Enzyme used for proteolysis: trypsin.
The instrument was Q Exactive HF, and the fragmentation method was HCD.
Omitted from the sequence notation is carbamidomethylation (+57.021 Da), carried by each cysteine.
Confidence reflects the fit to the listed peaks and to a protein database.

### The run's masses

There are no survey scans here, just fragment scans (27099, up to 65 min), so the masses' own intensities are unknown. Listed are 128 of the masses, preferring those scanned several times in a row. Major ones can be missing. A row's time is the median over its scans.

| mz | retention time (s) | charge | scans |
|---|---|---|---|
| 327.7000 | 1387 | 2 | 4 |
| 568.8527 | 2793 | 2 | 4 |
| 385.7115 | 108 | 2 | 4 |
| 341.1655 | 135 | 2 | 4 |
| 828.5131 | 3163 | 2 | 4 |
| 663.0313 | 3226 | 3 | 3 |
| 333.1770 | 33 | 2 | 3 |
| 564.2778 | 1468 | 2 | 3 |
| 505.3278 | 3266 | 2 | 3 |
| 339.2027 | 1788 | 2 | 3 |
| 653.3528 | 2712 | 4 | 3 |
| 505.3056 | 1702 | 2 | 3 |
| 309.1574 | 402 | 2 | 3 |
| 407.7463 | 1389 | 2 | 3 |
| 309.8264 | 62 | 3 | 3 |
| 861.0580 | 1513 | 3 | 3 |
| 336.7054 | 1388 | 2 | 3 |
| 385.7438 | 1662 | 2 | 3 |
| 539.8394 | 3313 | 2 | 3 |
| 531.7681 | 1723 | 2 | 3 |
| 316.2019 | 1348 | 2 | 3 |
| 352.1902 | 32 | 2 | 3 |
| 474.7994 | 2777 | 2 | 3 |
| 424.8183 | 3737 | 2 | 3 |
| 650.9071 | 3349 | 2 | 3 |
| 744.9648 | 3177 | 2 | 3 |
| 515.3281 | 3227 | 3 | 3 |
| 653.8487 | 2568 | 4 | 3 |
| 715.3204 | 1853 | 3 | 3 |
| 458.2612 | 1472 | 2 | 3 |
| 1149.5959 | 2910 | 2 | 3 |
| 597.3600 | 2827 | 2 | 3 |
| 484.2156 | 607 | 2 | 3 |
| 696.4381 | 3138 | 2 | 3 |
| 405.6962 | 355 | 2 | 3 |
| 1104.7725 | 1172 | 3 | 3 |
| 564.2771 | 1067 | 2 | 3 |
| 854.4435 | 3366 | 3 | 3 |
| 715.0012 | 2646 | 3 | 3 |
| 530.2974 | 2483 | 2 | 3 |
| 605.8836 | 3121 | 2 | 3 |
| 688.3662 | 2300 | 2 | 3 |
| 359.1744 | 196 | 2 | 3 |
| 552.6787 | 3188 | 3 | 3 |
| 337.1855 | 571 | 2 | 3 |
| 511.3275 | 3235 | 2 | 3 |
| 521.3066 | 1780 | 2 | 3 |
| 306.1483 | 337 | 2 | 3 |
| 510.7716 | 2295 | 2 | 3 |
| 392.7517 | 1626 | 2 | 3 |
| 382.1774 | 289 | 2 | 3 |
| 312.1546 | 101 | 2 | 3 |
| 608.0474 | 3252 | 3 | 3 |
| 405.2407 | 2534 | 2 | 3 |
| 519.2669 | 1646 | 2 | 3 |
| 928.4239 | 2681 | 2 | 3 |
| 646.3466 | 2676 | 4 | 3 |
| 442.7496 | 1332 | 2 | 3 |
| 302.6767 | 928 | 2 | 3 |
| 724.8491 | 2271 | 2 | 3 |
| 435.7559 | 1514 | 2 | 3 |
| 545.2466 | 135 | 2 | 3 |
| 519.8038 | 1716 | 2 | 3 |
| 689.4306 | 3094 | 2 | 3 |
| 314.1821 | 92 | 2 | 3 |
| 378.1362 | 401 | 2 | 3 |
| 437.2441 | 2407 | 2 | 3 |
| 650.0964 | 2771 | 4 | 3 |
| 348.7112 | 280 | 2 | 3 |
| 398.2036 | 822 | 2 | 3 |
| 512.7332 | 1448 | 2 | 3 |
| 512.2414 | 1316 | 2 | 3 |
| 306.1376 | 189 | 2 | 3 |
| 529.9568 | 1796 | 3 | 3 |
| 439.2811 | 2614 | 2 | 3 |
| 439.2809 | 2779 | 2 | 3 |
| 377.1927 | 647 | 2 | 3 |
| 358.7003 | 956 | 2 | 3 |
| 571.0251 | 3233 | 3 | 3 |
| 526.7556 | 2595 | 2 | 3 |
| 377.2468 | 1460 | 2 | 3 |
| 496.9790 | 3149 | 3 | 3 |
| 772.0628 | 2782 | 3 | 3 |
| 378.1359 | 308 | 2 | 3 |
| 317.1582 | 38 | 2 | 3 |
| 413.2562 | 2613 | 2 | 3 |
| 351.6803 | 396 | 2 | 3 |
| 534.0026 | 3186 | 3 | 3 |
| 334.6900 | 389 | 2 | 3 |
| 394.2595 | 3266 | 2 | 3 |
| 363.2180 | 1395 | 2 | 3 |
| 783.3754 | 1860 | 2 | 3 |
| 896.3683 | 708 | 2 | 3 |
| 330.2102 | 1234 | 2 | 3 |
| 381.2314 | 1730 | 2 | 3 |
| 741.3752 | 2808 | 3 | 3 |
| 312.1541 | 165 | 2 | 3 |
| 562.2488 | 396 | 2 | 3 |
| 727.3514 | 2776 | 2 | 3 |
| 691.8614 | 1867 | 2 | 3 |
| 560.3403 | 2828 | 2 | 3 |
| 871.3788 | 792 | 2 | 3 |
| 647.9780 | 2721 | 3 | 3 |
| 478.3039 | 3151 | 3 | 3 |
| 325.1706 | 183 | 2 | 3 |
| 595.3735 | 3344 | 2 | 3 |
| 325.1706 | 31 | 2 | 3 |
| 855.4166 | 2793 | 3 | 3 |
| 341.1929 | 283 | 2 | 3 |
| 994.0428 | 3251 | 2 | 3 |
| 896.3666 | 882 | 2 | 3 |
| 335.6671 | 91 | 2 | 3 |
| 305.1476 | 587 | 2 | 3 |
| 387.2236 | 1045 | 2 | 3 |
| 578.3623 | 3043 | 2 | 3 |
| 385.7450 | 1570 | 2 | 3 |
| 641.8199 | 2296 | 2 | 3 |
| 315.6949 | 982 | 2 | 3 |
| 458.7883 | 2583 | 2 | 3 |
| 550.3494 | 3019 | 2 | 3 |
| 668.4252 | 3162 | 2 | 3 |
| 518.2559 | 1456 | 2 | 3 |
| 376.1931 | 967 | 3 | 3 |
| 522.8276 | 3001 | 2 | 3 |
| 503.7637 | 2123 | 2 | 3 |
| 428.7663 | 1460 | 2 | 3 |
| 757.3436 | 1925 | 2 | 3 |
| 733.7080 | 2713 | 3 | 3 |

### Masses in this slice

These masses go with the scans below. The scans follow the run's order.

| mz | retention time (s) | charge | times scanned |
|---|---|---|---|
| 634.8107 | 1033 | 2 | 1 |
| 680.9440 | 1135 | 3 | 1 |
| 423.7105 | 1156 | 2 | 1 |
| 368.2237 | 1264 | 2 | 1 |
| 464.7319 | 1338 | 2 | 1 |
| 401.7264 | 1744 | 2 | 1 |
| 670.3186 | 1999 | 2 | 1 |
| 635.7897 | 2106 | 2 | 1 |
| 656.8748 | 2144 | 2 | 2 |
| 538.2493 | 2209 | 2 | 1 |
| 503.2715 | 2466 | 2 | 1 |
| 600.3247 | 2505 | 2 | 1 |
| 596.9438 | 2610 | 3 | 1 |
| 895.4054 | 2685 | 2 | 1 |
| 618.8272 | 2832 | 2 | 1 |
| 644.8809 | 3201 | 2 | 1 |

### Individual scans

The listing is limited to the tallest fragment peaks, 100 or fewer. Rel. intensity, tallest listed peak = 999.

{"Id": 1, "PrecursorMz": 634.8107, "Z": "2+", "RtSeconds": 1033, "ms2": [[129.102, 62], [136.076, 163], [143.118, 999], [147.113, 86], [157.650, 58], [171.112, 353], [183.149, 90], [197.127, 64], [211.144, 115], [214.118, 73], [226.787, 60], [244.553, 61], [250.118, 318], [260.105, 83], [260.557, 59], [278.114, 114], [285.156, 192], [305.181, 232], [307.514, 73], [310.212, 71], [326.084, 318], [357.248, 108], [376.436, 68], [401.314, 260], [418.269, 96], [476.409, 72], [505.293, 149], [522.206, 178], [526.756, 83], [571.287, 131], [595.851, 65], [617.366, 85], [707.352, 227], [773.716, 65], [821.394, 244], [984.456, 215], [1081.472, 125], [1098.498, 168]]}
Top candidate: AVNYNSDSIGTK
Reliability: near certain
Annotated peaks: a2 = 143.118, b2 = 171.112, internal NY-CO = 250.118, y8 = 821.394, y3 = 305.181, y7 = 707.352, y9 = 984.456, b3 = 285.156, y10 = 1098.498, imm. Y = 136.076, y5 = 505.293, y10-NH3 = 1081.472, internal NY = 278.114, y4 = 418.269, y1 = 147.113, internal VN = 214.118, y1-H2O = 129.102

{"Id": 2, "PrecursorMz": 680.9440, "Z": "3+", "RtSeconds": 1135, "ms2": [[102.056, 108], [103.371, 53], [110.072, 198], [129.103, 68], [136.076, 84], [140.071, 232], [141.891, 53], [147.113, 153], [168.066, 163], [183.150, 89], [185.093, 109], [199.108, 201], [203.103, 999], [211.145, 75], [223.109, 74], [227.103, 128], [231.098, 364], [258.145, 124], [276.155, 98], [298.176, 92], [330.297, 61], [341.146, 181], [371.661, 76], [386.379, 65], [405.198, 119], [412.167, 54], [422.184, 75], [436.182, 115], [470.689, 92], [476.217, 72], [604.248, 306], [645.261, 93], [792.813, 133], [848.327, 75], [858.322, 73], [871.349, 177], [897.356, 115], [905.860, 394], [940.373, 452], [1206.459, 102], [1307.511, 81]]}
Top candidate: TEPENYTHEPCYDEEK
Reliability: near certain
Annotated peaks: y3(2+) = 203.103, y7 = 940.373, y14(2+) = 905.860, b2 = 231.098, y14(3+) = 604.248, internal EP-CO = 199.108, imm. H = 110.072, internal PEN = 341.146, y1 = 147.113, y12(2+) = 792.813, internal EP = 227.103, y2-H2O = 258.145, y3 = 405.198, y14-NH3(2+) = 897.356, imm. E = 102.056, y9 = 1206.459, y2 = 276.155, y10-H2O(2+) = 645.261, y7(2+) = 470.689, imm. Y = 136.076, y10 = 1307.511, y13-H2O(2+) = 848.327, y1-H2O = 129.103

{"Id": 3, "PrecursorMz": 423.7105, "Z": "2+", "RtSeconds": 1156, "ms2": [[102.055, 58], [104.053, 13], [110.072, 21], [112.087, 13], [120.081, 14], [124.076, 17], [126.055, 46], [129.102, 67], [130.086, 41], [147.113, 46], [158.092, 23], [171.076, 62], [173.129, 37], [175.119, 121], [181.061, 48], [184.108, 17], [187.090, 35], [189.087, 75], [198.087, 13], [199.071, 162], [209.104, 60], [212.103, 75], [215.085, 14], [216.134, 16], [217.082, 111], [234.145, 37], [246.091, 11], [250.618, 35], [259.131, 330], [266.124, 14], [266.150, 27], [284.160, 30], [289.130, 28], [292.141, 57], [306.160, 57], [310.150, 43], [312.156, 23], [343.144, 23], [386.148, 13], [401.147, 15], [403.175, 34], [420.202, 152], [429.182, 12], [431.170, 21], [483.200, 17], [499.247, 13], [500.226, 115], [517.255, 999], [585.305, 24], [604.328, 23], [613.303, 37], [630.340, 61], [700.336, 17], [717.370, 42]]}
Top candidate: ESIPNMR
Reliability: near certain
Annotated peaks: y4 = 517.255, y4(2+) = 259.131, b2-H2O = 199.071, y3 = 420.202, y1 = 175.119, y4-NH3 = 500.226, b2 = 217.082, internal PN = 212.103, a2 = 189.087, y5 = 630.340, a1 = 102.055, y2 = 306.160, y6 = 717.370, y4-NH3(2+) = 250.618, y3-NH3 = 403.175, y2-NH3 = 289.130, y1-NH3 = 158.092, internal PNM = 343.144, b3-H2O = 312.156, internal PN-CO = 184.108, y4-H2O = 499.247, imm. M = 104.053, imm. R-NH3 = 112.087, internal NM = 246.091

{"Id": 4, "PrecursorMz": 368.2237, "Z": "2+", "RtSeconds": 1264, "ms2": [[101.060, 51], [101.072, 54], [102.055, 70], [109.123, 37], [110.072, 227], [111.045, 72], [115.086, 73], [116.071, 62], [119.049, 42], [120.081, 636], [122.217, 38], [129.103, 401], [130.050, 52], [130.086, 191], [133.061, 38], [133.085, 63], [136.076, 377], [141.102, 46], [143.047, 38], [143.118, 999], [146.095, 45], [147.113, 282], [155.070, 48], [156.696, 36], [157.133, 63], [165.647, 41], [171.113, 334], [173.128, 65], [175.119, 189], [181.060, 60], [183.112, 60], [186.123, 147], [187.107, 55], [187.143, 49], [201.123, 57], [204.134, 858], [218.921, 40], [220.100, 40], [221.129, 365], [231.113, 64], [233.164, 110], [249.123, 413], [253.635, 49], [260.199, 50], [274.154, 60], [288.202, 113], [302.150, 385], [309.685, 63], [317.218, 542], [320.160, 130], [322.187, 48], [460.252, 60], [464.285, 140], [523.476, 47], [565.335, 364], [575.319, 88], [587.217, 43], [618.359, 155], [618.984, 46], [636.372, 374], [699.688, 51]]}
Top candidate: VATFIGK
Reliability: near certain
Annotated peaks: a2 = 143.118, y2 = 204.134, imm. F = 120.081, y3 = 317.218, internal TF = 249.123, y1-H2O = 129.103, internal ATF-H2O = 302.150, y6 = 636.372, internal TF-CO = 221.129, y5 = 565.335, b2 = 171.113, y1 = 147.113, y1-NH3 = 130.086, y6-H2O = 618.359, y2-H2O = 186.123, y4 = 464.285, internal ATF = 320.160, internal TF-H2O = 231.113, y6-H2O(2+) = 309.685, y2-NH3 = 187.107

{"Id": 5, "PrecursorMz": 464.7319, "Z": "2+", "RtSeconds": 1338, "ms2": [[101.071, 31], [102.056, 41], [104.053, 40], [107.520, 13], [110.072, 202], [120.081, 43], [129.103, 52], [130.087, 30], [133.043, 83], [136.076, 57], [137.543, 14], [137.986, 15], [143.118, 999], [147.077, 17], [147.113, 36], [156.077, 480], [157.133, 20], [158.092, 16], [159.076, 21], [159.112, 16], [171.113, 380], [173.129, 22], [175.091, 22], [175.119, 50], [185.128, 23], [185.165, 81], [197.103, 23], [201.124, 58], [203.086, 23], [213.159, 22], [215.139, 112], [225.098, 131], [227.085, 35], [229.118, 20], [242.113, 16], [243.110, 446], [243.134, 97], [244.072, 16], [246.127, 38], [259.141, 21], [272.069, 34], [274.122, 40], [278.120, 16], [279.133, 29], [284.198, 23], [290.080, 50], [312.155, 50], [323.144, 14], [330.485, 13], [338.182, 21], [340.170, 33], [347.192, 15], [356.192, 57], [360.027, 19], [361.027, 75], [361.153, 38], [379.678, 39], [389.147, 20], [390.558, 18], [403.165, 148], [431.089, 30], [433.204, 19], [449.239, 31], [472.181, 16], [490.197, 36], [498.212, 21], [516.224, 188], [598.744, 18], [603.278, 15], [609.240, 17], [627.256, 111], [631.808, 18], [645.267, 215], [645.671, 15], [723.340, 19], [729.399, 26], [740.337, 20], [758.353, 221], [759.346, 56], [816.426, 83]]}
Top candidate: AVIECLSH
Reliability: near certain
Annotated peaks: a2 = 143.118, y1 = 156.077, y2 = 243.110, b2 = 171.113, y6 = 758.353, y5 = 645.267, imm. H = 110.072, y4 = 516.224, internal IEC = 403.165, y2-H2O = 225.098, internal IE-CO = 215.139, y5-H2O = 627.256, internal IE = 243.134, imm. C(cam) = 133.043, internal VI-CO = 185.165, internal LS = 201.124, y3 = 356.192, internal EC = 290.080, imm. E = 102.056, internal CL = 274.122, y6(2+) = 379.678, internal CLS = 361.153, internal CL-CO = 246.127, internal ECLS = 490.197, internal EC-H2O = 272.069, b3 = 284.198, internal VI = 213.159, internal LS-CO = 173.129, y4-H2O = 498.212, y3-H2O = 338.182, y6-H2O = 740.337

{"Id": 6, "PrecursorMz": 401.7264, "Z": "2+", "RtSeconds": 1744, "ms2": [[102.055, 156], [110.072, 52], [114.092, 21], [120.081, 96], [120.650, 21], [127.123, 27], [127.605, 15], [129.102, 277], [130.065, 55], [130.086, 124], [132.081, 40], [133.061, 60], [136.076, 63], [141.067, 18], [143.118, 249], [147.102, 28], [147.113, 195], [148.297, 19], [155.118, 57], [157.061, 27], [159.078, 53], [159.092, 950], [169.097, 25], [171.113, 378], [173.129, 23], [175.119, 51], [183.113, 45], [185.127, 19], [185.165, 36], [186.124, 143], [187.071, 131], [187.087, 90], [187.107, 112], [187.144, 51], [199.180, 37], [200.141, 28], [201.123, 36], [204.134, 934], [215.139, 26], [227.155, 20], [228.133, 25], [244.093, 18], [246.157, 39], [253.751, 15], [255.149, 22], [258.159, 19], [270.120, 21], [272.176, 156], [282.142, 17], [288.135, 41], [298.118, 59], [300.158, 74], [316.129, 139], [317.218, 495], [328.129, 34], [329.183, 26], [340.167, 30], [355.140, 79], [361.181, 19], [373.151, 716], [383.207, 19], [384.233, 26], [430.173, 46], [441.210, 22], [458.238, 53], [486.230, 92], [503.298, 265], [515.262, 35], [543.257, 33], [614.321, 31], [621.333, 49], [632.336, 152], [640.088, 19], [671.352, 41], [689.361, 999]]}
Top candidate: LGEWIGK
Reliability: near certain
Annotated peaks: y6 = 689.361, imm. W = 159.092, y2 = 204.134, internal GEW = 373.151, y3 = 317.218, b2 = 171.113, y1-H2O = 129.102, y4 = 503.298, a2 = 143.118, y1 = 147.113, imm. E = 102.055, y5 = 632.336, y2-H2O = 186.124, internal EW = 316.129, internal GE = 187.071, y1-NH3 = 130.086, y2-NH3 = 187.107, b4 = 486.230, internal GEW-H2O = 355.140, b3 = 300.158, internal EW-H2O = 298.118, a4 = 458.238, internal GE-CO = 159.078, internal EW-CO = 288.135, y6-H2O = 671.352, b3-H2O = 282.142

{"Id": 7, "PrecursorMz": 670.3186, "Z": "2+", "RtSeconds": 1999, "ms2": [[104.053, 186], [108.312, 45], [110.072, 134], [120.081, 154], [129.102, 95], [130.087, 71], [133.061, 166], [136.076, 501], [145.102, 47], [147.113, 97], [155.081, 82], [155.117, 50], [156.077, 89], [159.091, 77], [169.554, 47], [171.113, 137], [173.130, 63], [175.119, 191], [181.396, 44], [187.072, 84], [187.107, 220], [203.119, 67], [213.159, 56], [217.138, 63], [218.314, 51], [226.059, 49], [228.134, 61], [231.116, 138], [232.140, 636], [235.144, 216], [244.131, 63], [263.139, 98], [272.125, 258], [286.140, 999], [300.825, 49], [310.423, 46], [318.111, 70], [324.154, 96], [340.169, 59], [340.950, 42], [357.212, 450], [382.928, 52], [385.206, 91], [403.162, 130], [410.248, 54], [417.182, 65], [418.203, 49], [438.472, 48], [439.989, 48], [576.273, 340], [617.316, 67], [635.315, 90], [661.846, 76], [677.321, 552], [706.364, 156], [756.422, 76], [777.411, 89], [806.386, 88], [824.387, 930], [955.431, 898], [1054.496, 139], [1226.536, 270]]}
Top candidate: IGDVMFTGTADGR
Reliability: near certain
Annotated peaks: b3 = 286.140, y8 = 824.387, y9 = 955.431, y2 = 232.140, y7 = 677.321, a4 = 357.212, y6 = 576.273, y12 = 1226.536, internal GDV = 272.125, y1 = 175.119, imm. M = 104.053, imm. F = 120.081, y10 = 1054.496, internal VM = 231.116, b2 = 171.113, internal GDVM = 403.162, b4 = 385.206, y8-H2O = 806.386, internal AD = 187.072, internal VM-CO = 203.119, y4 = 418.203

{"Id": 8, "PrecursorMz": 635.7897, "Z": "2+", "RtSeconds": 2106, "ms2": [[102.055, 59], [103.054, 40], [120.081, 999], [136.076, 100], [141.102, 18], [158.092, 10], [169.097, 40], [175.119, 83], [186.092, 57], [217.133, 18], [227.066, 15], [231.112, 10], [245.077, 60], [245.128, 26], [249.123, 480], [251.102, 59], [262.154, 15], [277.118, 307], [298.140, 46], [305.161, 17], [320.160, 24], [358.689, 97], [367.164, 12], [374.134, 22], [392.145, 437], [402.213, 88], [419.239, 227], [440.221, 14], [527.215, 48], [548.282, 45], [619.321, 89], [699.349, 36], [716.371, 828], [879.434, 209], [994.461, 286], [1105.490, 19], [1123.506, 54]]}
Top candidate: FEDYPAEPFR
Reliability: near certain
Annotated peaks: imm. F = 120.081, y6 = 716.371, a2 = 249.123, b3 = 392.145, b2 = 277.118, y8 = 994.461, y3 = 419.239, y7 = 879.434, imm. Y = 136.076, y6(2+) = 358.689, y5 = 619.321, y3-NH3 = 402.213, y1 = 175.119, internal ED = 245.077, imm. E = 102.055, y9 = 1123.506, internal PAE = 298.140, y4 = 548.282, internal PA = 169.097, y6-NH3 = 699.349, internal PF = 245.128, b3-H2O = 374.134, y9-H2O = 1105.490, internal PA-CO = 141.102, internal PF-CO = 217.133, y2-NH3 = 305.161, internal ED-H2O = 227.066, y7(2+) = 440.221, y1-NH3 = 158.092

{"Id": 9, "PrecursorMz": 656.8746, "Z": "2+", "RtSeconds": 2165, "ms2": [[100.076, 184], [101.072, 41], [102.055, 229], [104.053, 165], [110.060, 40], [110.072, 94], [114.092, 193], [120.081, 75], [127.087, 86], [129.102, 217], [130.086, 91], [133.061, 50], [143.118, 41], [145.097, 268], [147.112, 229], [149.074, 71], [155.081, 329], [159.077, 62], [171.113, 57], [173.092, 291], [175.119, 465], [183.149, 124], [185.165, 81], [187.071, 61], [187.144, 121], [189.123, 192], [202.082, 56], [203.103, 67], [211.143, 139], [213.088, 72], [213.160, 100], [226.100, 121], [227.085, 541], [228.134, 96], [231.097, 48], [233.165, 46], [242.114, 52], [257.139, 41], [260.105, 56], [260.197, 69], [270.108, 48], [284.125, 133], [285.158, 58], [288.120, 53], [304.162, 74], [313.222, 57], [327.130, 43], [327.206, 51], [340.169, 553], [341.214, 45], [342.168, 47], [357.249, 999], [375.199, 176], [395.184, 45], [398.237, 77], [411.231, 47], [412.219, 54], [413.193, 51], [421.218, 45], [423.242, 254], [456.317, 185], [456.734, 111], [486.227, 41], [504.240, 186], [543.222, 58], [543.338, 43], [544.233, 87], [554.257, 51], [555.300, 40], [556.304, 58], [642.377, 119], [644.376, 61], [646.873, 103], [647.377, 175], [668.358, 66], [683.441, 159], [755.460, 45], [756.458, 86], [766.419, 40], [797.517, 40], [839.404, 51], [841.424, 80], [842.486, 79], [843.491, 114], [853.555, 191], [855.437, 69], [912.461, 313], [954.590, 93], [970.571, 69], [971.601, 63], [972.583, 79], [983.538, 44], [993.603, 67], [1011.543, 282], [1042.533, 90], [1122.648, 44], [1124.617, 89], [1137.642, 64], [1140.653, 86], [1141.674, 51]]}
Top candidate: ATEGTGINIVPLK
Reliability: near certain
Annotated peaks: y3 = 357.249, b2-H2O = 155.081, b2 = 173.092, a2 = 145.097, imm. E = 102.055, y1 = 147.112, y1-H2O = 129.102, y8 = 853.555, y4 = 456.317, y6 = 683.441, b3-H2O = 284.125, y9 = 954.590, y1-NH3 = 130.086, y11 = 1140.653, internal GINI = 398.237, y2 = 260.197, y10-H2O = 993.603, internal TEG = 288.120, internal TEG-H2O = 270.108, y11-H2O = 1122.648

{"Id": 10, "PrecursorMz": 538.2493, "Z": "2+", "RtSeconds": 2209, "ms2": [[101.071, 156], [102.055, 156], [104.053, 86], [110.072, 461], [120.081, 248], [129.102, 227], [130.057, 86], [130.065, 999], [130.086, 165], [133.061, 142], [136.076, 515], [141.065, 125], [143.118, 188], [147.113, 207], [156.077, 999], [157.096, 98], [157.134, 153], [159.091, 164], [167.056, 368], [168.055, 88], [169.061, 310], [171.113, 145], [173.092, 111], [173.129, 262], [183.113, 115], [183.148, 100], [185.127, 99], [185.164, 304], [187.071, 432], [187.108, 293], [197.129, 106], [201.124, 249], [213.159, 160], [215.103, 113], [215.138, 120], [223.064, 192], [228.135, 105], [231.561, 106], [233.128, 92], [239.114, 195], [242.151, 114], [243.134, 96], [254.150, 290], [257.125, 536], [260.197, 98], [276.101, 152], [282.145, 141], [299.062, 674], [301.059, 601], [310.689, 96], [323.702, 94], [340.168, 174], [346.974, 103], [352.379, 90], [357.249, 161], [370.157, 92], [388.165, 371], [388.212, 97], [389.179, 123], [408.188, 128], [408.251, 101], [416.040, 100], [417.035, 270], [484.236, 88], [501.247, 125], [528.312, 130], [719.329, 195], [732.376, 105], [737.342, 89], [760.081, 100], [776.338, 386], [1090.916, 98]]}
Top candidate: EGIGSMIMTH
Reliability: near certain
Annotated peaks: y1 = 156.077, y2 = 257.125, imm. H = 110.072, b2 = 187.071, y7 = 776.338, y3 = 388.165, b2-H2O = 169.061, y2-H2O = 239.114, a1 = 102.055, internal GSM = 276.101, b3-H2O = 282.145, y4 = 501.247, internal GIG = 228.135, y3-H2O = 370.157, imm. M = 104.053

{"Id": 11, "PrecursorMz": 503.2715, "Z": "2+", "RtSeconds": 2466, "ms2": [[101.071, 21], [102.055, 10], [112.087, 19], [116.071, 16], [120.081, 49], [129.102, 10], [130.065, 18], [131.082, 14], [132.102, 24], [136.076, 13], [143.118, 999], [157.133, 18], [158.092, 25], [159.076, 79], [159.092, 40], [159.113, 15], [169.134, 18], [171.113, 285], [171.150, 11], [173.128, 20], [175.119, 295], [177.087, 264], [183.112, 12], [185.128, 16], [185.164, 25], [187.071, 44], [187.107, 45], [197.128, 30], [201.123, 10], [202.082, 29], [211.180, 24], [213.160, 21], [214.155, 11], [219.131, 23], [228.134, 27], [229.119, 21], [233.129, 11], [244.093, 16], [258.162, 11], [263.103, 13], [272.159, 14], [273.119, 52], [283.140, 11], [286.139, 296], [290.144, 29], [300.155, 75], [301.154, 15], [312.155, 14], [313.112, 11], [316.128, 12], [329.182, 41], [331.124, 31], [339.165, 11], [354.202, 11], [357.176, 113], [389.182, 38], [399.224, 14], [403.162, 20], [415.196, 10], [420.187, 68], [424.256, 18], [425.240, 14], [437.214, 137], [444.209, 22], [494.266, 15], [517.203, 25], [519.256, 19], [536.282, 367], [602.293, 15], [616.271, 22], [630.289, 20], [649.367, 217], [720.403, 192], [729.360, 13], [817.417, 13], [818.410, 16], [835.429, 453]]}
Top candidate: GIDAIVFDR
Reliability: near certain
Annotated peaks: a2 = 143.118, y7 = 835.429, y4 = 536.282, b3 = 286.139, y1 = 175.119, b2 = 171.113, y5 = 649.367, y6 = 720.403, y3 = 437.214, b4 = 357.176, internal DA-CO = 159.076, internal IDA = 300.155, y3-NH3 = 420.187, y2-NH3 = 273.119, imm. F = 120.081, internal DA = 187.071, a4 = 329.182, y2 = 290.144, y1-NH3 = 158.092, internal IV-CO = 185.164, internal IV = 213.160, internal ID = 229.119, y4-NH3 = 519.256, imm. R-NH3 = 112.087, internal AI-CO = 157.133, y7-NH3 = 818.410, internal AI = 185.128, precursor-H2O(2+) = 494.266, internal DAIV = 399.224, internal FD = 263.103, y7-H2O = 817.417, b4-H2O = 339.165, internal ID-CO = 201.123

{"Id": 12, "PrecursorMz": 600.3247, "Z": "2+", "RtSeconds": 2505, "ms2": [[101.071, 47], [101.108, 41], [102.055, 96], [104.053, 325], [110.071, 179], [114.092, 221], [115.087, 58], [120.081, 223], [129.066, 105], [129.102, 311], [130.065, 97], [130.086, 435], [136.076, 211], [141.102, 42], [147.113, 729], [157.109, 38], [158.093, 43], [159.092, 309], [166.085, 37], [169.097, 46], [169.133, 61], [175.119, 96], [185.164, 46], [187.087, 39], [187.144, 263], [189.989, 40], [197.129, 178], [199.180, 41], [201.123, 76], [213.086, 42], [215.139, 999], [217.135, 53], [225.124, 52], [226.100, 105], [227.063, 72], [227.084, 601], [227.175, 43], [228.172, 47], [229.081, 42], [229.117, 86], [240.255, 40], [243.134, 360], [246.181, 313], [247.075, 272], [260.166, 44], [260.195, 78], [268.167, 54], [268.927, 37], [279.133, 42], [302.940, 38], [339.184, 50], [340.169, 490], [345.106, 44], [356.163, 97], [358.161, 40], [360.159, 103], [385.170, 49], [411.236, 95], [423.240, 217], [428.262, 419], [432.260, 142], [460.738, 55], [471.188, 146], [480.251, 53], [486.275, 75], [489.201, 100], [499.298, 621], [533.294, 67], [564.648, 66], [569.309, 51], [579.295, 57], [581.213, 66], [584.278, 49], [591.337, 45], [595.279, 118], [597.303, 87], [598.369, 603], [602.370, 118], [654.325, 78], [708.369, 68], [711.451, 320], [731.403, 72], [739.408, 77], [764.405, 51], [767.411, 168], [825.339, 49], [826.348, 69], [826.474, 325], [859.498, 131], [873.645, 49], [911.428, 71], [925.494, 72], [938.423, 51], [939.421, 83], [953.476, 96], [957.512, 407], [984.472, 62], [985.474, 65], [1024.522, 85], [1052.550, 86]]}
Top candidate: EIMDLVAPVGR
Reliability: near certain
Annotated peaks: a2 = 215.139, y5 = 499.298, y6 = 598.369, y4 = 428.262, y9 = 957.512, b2 = 243.134, imm. M = 104.053, y8 = 826.474, y7 = 711.451, b4-H2O = 471.188, internal IMD = 360.159, b4 = 489.201, b3-H2O = 356.163, y1 = 175.119, a1 = 102.055, y4-NH3 = 411.236, internal VAP = 268.167, b2-H2O = 225.124, b5-H2O = 584.278, y1-NH3 = 158.093, y1-H2O = 157.109

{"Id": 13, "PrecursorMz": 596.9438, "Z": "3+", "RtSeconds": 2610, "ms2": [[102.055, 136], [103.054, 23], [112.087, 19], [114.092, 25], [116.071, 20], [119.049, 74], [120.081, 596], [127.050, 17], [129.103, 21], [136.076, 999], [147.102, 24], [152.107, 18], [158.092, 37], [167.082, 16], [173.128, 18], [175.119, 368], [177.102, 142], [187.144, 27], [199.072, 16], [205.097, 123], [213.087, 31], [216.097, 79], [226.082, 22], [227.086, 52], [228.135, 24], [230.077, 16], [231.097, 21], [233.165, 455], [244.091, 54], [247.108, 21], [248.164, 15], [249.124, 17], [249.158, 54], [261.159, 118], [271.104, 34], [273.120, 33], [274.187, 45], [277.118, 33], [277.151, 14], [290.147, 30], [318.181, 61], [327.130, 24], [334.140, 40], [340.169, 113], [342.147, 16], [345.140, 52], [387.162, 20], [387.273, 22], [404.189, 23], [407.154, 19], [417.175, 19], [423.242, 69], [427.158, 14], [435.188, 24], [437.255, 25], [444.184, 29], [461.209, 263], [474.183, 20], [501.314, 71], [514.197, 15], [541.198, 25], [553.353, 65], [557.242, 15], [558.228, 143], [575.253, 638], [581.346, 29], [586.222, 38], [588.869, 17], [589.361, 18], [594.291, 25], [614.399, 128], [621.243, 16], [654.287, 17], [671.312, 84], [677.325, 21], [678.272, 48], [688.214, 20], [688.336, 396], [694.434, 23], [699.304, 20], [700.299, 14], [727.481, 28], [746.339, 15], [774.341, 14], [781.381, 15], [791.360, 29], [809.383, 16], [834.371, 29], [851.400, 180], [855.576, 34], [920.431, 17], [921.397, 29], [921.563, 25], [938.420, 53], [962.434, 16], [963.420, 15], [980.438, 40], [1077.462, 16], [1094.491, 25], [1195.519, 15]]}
Top candidate: FIGFETNEYLNGNDR
Reliability: near certain
Annotated peaks: imm. Y = 136.076, y5 = 575.253, imm. F = 120.081, a2 = 233.165, y6 = 688.336, y1 = 175.119, y4 = 461.209, y7 = 851.400, y5-NH3 = 558.228, internal GF-CO = 177.102, imm. E = 102.055, internal GF = 205.097, b2 = 261.159, y6-NH3 = 671.312, internal TN = 216.097, b3 = 318.181, internal NE = 244.091, b8 = 938.420, internal ETN = 345.140, internal GFE = 334.140, y8 = 980.438, y1-NH3 = 158.092, internal FE = 277.118, y2-NH3 = 273.120, internal ET-H2O = 213.087, y2 = 290.147, b8-NH3 = 921.397, y4-NH3 = 444.184, y7-NH3 = 834.371, b5 = 594.291, y9 = 1094.491, internal ETN-H2O = 327.130, internal LN = 228.135, internal GFET = 435.188, y3 = 404.189, internal NE-H2O = 226.082, b6-H2O = 677.325, internal ET = 231.097, y3-NH3 = 387.162, internal ETNE = 474.183, imm. R-NH3 = 112.087, internal NEY = 407.154, internal FE-CO = 249.124, internal ND = 230.077, y9-NH3 = 1077.462, b7 = 809.383, y8-H2O = 962.434, y8-NH3 = 963.420, y5-H2O = 557.242, y10 = 1195.519

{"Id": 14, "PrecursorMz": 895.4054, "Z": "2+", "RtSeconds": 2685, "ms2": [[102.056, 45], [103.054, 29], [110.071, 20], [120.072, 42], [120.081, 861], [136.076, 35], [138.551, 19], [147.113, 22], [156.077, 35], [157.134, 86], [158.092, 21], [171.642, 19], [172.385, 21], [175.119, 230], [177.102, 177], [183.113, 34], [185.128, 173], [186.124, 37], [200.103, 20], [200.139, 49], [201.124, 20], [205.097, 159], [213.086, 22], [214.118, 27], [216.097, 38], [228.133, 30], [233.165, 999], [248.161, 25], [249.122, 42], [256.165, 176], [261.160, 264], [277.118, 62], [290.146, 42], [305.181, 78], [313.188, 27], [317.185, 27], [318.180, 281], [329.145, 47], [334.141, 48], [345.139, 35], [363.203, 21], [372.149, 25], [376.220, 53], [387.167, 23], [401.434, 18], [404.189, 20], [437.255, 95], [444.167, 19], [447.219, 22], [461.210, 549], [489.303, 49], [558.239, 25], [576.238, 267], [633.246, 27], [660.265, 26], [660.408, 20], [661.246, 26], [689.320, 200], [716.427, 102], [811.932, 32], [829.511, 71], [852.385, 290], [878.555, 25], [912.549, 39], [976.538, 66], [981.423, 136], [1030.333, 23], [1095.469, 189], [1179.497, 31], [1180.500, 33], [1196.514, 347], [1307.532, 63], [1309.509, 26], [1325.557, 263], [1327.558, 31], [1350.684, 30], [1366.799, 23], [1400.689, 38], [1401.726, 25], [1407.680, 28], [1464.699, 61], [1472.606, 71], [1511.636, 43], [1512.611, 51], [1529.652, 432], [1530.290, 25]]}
Against scan 13, this peptide measures about 0.99 Da heavier. Shared peaks include scan 13's b2, b3, y1, y2, y3 and y4. Shifted by that mass: that scan's y5 to 576.238, y6 to 689.320, y7 to 852.385, y8 to 981.423, y9 to 1095.469.
Top candidate: FIGFETNEYLN(deam)GNDR
Reliability: near certain
Annotated peaks: a2 = 233.165, imm. F = 120.081, y4 = 461.210, y13 = 1529.652, y10 = 1196.514, y7 = 852.385, b3 = 318.180, y5 = 576.238, b2 = 261.160, y11 = 1325.557, y1 = 175.119, y6 = 689.320, y9 = 1095.469, internal GF-CO = 177.102, internal GF = 205.097, y8 = 981.423, internal FE = 277.118, y13-NH3 = 1512.611, internal GFE = 334.141, imm. E = 102.056, y13-H2O = 1511.636, internal FE-CO = 249.122, y2 = 290.146, internal TN = 216.097, imm. Y = 136.076, internal ETN = 345.139, y10-NH3 isotope = 1180.500, y10-NH3 = 1179.497, y3-NH3 = 387.167, y1-NH3 = 158.092, y3 = 404.189

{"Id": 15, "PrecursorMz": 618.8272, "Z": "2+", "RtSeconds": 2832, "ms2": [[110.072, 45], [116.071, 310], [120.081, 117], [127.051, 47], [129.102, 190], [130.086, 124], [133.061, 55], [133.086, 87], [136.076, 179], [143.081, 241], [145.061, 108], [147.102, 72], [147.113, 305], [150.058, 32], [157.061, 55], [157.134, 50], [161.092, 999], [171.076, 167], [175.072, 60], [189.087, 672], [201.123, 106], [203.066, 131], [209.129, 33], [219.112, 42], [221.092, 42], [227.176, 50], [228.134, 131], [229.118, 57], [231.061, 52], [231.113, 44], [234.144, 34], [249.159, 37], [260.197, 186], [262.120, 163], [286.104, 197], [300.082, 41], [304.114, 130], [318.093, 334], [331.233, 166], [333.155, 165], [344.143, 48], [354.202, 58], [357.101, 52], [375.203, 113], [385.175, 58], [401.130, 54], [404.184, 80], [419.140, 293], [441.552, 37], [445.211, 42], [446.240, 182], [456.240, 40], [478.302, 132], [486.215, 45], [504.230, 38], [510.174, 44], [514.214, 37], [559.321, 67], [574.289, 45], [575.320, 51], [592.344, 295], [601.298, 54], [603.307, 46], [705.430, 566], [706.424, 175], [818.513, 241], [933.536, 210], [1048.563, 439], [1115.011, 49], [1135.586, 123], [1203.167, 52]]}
Top candidate: TSDDILNFAIK
Reliability: near certain
Annotated peaks: a2 = 161.092, b2 = 189.087, y6 = 705.430, y9 = 1048.563, internal SDD = 318.093, y1 = 147.113, y5 = 592.344, b4 = 419.140, y7 = 818.513, y8 = 933.536, b3-H2O = 286.104, y1-H2O = 129.102, y2 = 260.197, internal LNFA = 446.240, b2-H2O = 171.076, y3 = 331.233, internal NFA = 333.155, internal NF = 262.120, y4 = 478.302, internal LN = 228.134, internal SD = 203.066, b3 = 304.114, y1-NH3 = 130.086, y10 = 1135.586, imm. F = 120.081, internal LNF = 375.203, internal DI-CO = 201.123, internal SD-CO = 175.072, internal DI = 229.118, b4-H2O = 401.130, internal DD = 231.061, y5-NH3 = 575.320, internal IL = 227.176, internal DDI = 344.143, internal FA = 219.112, internal SDD-H2O = 300.082, b5-H2O = 514.214

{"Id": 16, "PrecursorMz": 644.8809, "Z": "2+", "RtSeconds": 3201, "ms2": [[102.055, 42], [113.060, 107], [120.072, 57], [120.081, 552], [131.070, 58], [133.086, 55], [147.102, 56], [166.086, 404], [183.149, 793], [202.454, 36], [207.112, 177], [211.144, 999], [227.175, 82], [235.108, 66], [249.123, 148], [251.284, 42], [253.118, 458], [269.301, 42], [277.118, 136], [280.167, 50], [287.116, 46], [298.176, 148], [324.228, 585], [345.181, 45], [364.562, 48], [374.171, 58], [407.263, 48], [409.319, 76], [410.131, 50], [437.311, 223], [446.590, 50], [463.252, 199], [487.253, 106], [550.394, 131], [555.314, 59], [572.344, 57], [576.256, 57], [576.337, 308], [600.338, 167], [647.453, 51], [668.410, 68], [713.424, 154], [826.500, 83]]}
Top candidate: FEPLLLLPISF
Reliability: near certain
Annotated peaks: internal PLL = 324.228, imm. F = 120.081, y2 = 253.118, y1 = 166.086, y5 = 576.337, internal PLLL = 437.311, y4 = 463.252, b5 = 600.338, b6 = 713.424, a2 = 249.123, internal PIS = 298.176, b2 = 277.118, internal PLLLL = 550.394, b4 = 487.253, b7 = 826.500, y2-H2O = 235.108, b3 = 374.171, a5 = 572.344, internal PIS-H2O = 280.167, imm. E = 102.055

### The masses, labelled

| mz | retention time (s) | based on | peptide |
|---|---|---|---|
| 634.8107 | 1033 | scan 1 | AVNYNSDSIGTK |
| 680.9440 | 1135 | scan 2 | TEPENYTHEPCYDEEK |
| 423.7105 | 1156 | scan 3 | ESIPNMR |
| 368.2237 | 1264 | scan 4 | VATFIGK |
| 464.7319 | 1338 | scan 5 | AVIECLSH |
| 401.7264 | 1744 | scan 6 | LGEWIGK |
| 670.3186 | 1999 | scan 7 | IGDVMFTGTADGR |
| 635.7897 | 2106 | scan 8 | FEDYPAEPFR |
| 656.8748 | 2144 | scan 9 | ATEGTGINIVPLK |
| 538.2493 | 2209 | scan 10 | EGIGSMIMTH |
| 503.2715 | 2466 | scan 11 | GIDAIVFDR |
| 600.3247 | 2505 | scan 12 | EIMDLVAPVGR |
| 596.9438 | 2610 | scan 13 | FIGFETNEYLNGNDR |
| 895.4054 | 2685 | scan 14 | FIGFETNEYLN(deam)GNDR |
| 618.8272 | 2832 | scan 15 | TSDDILNFAIK |
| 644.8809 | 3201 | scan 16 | FEPLLLLPISF |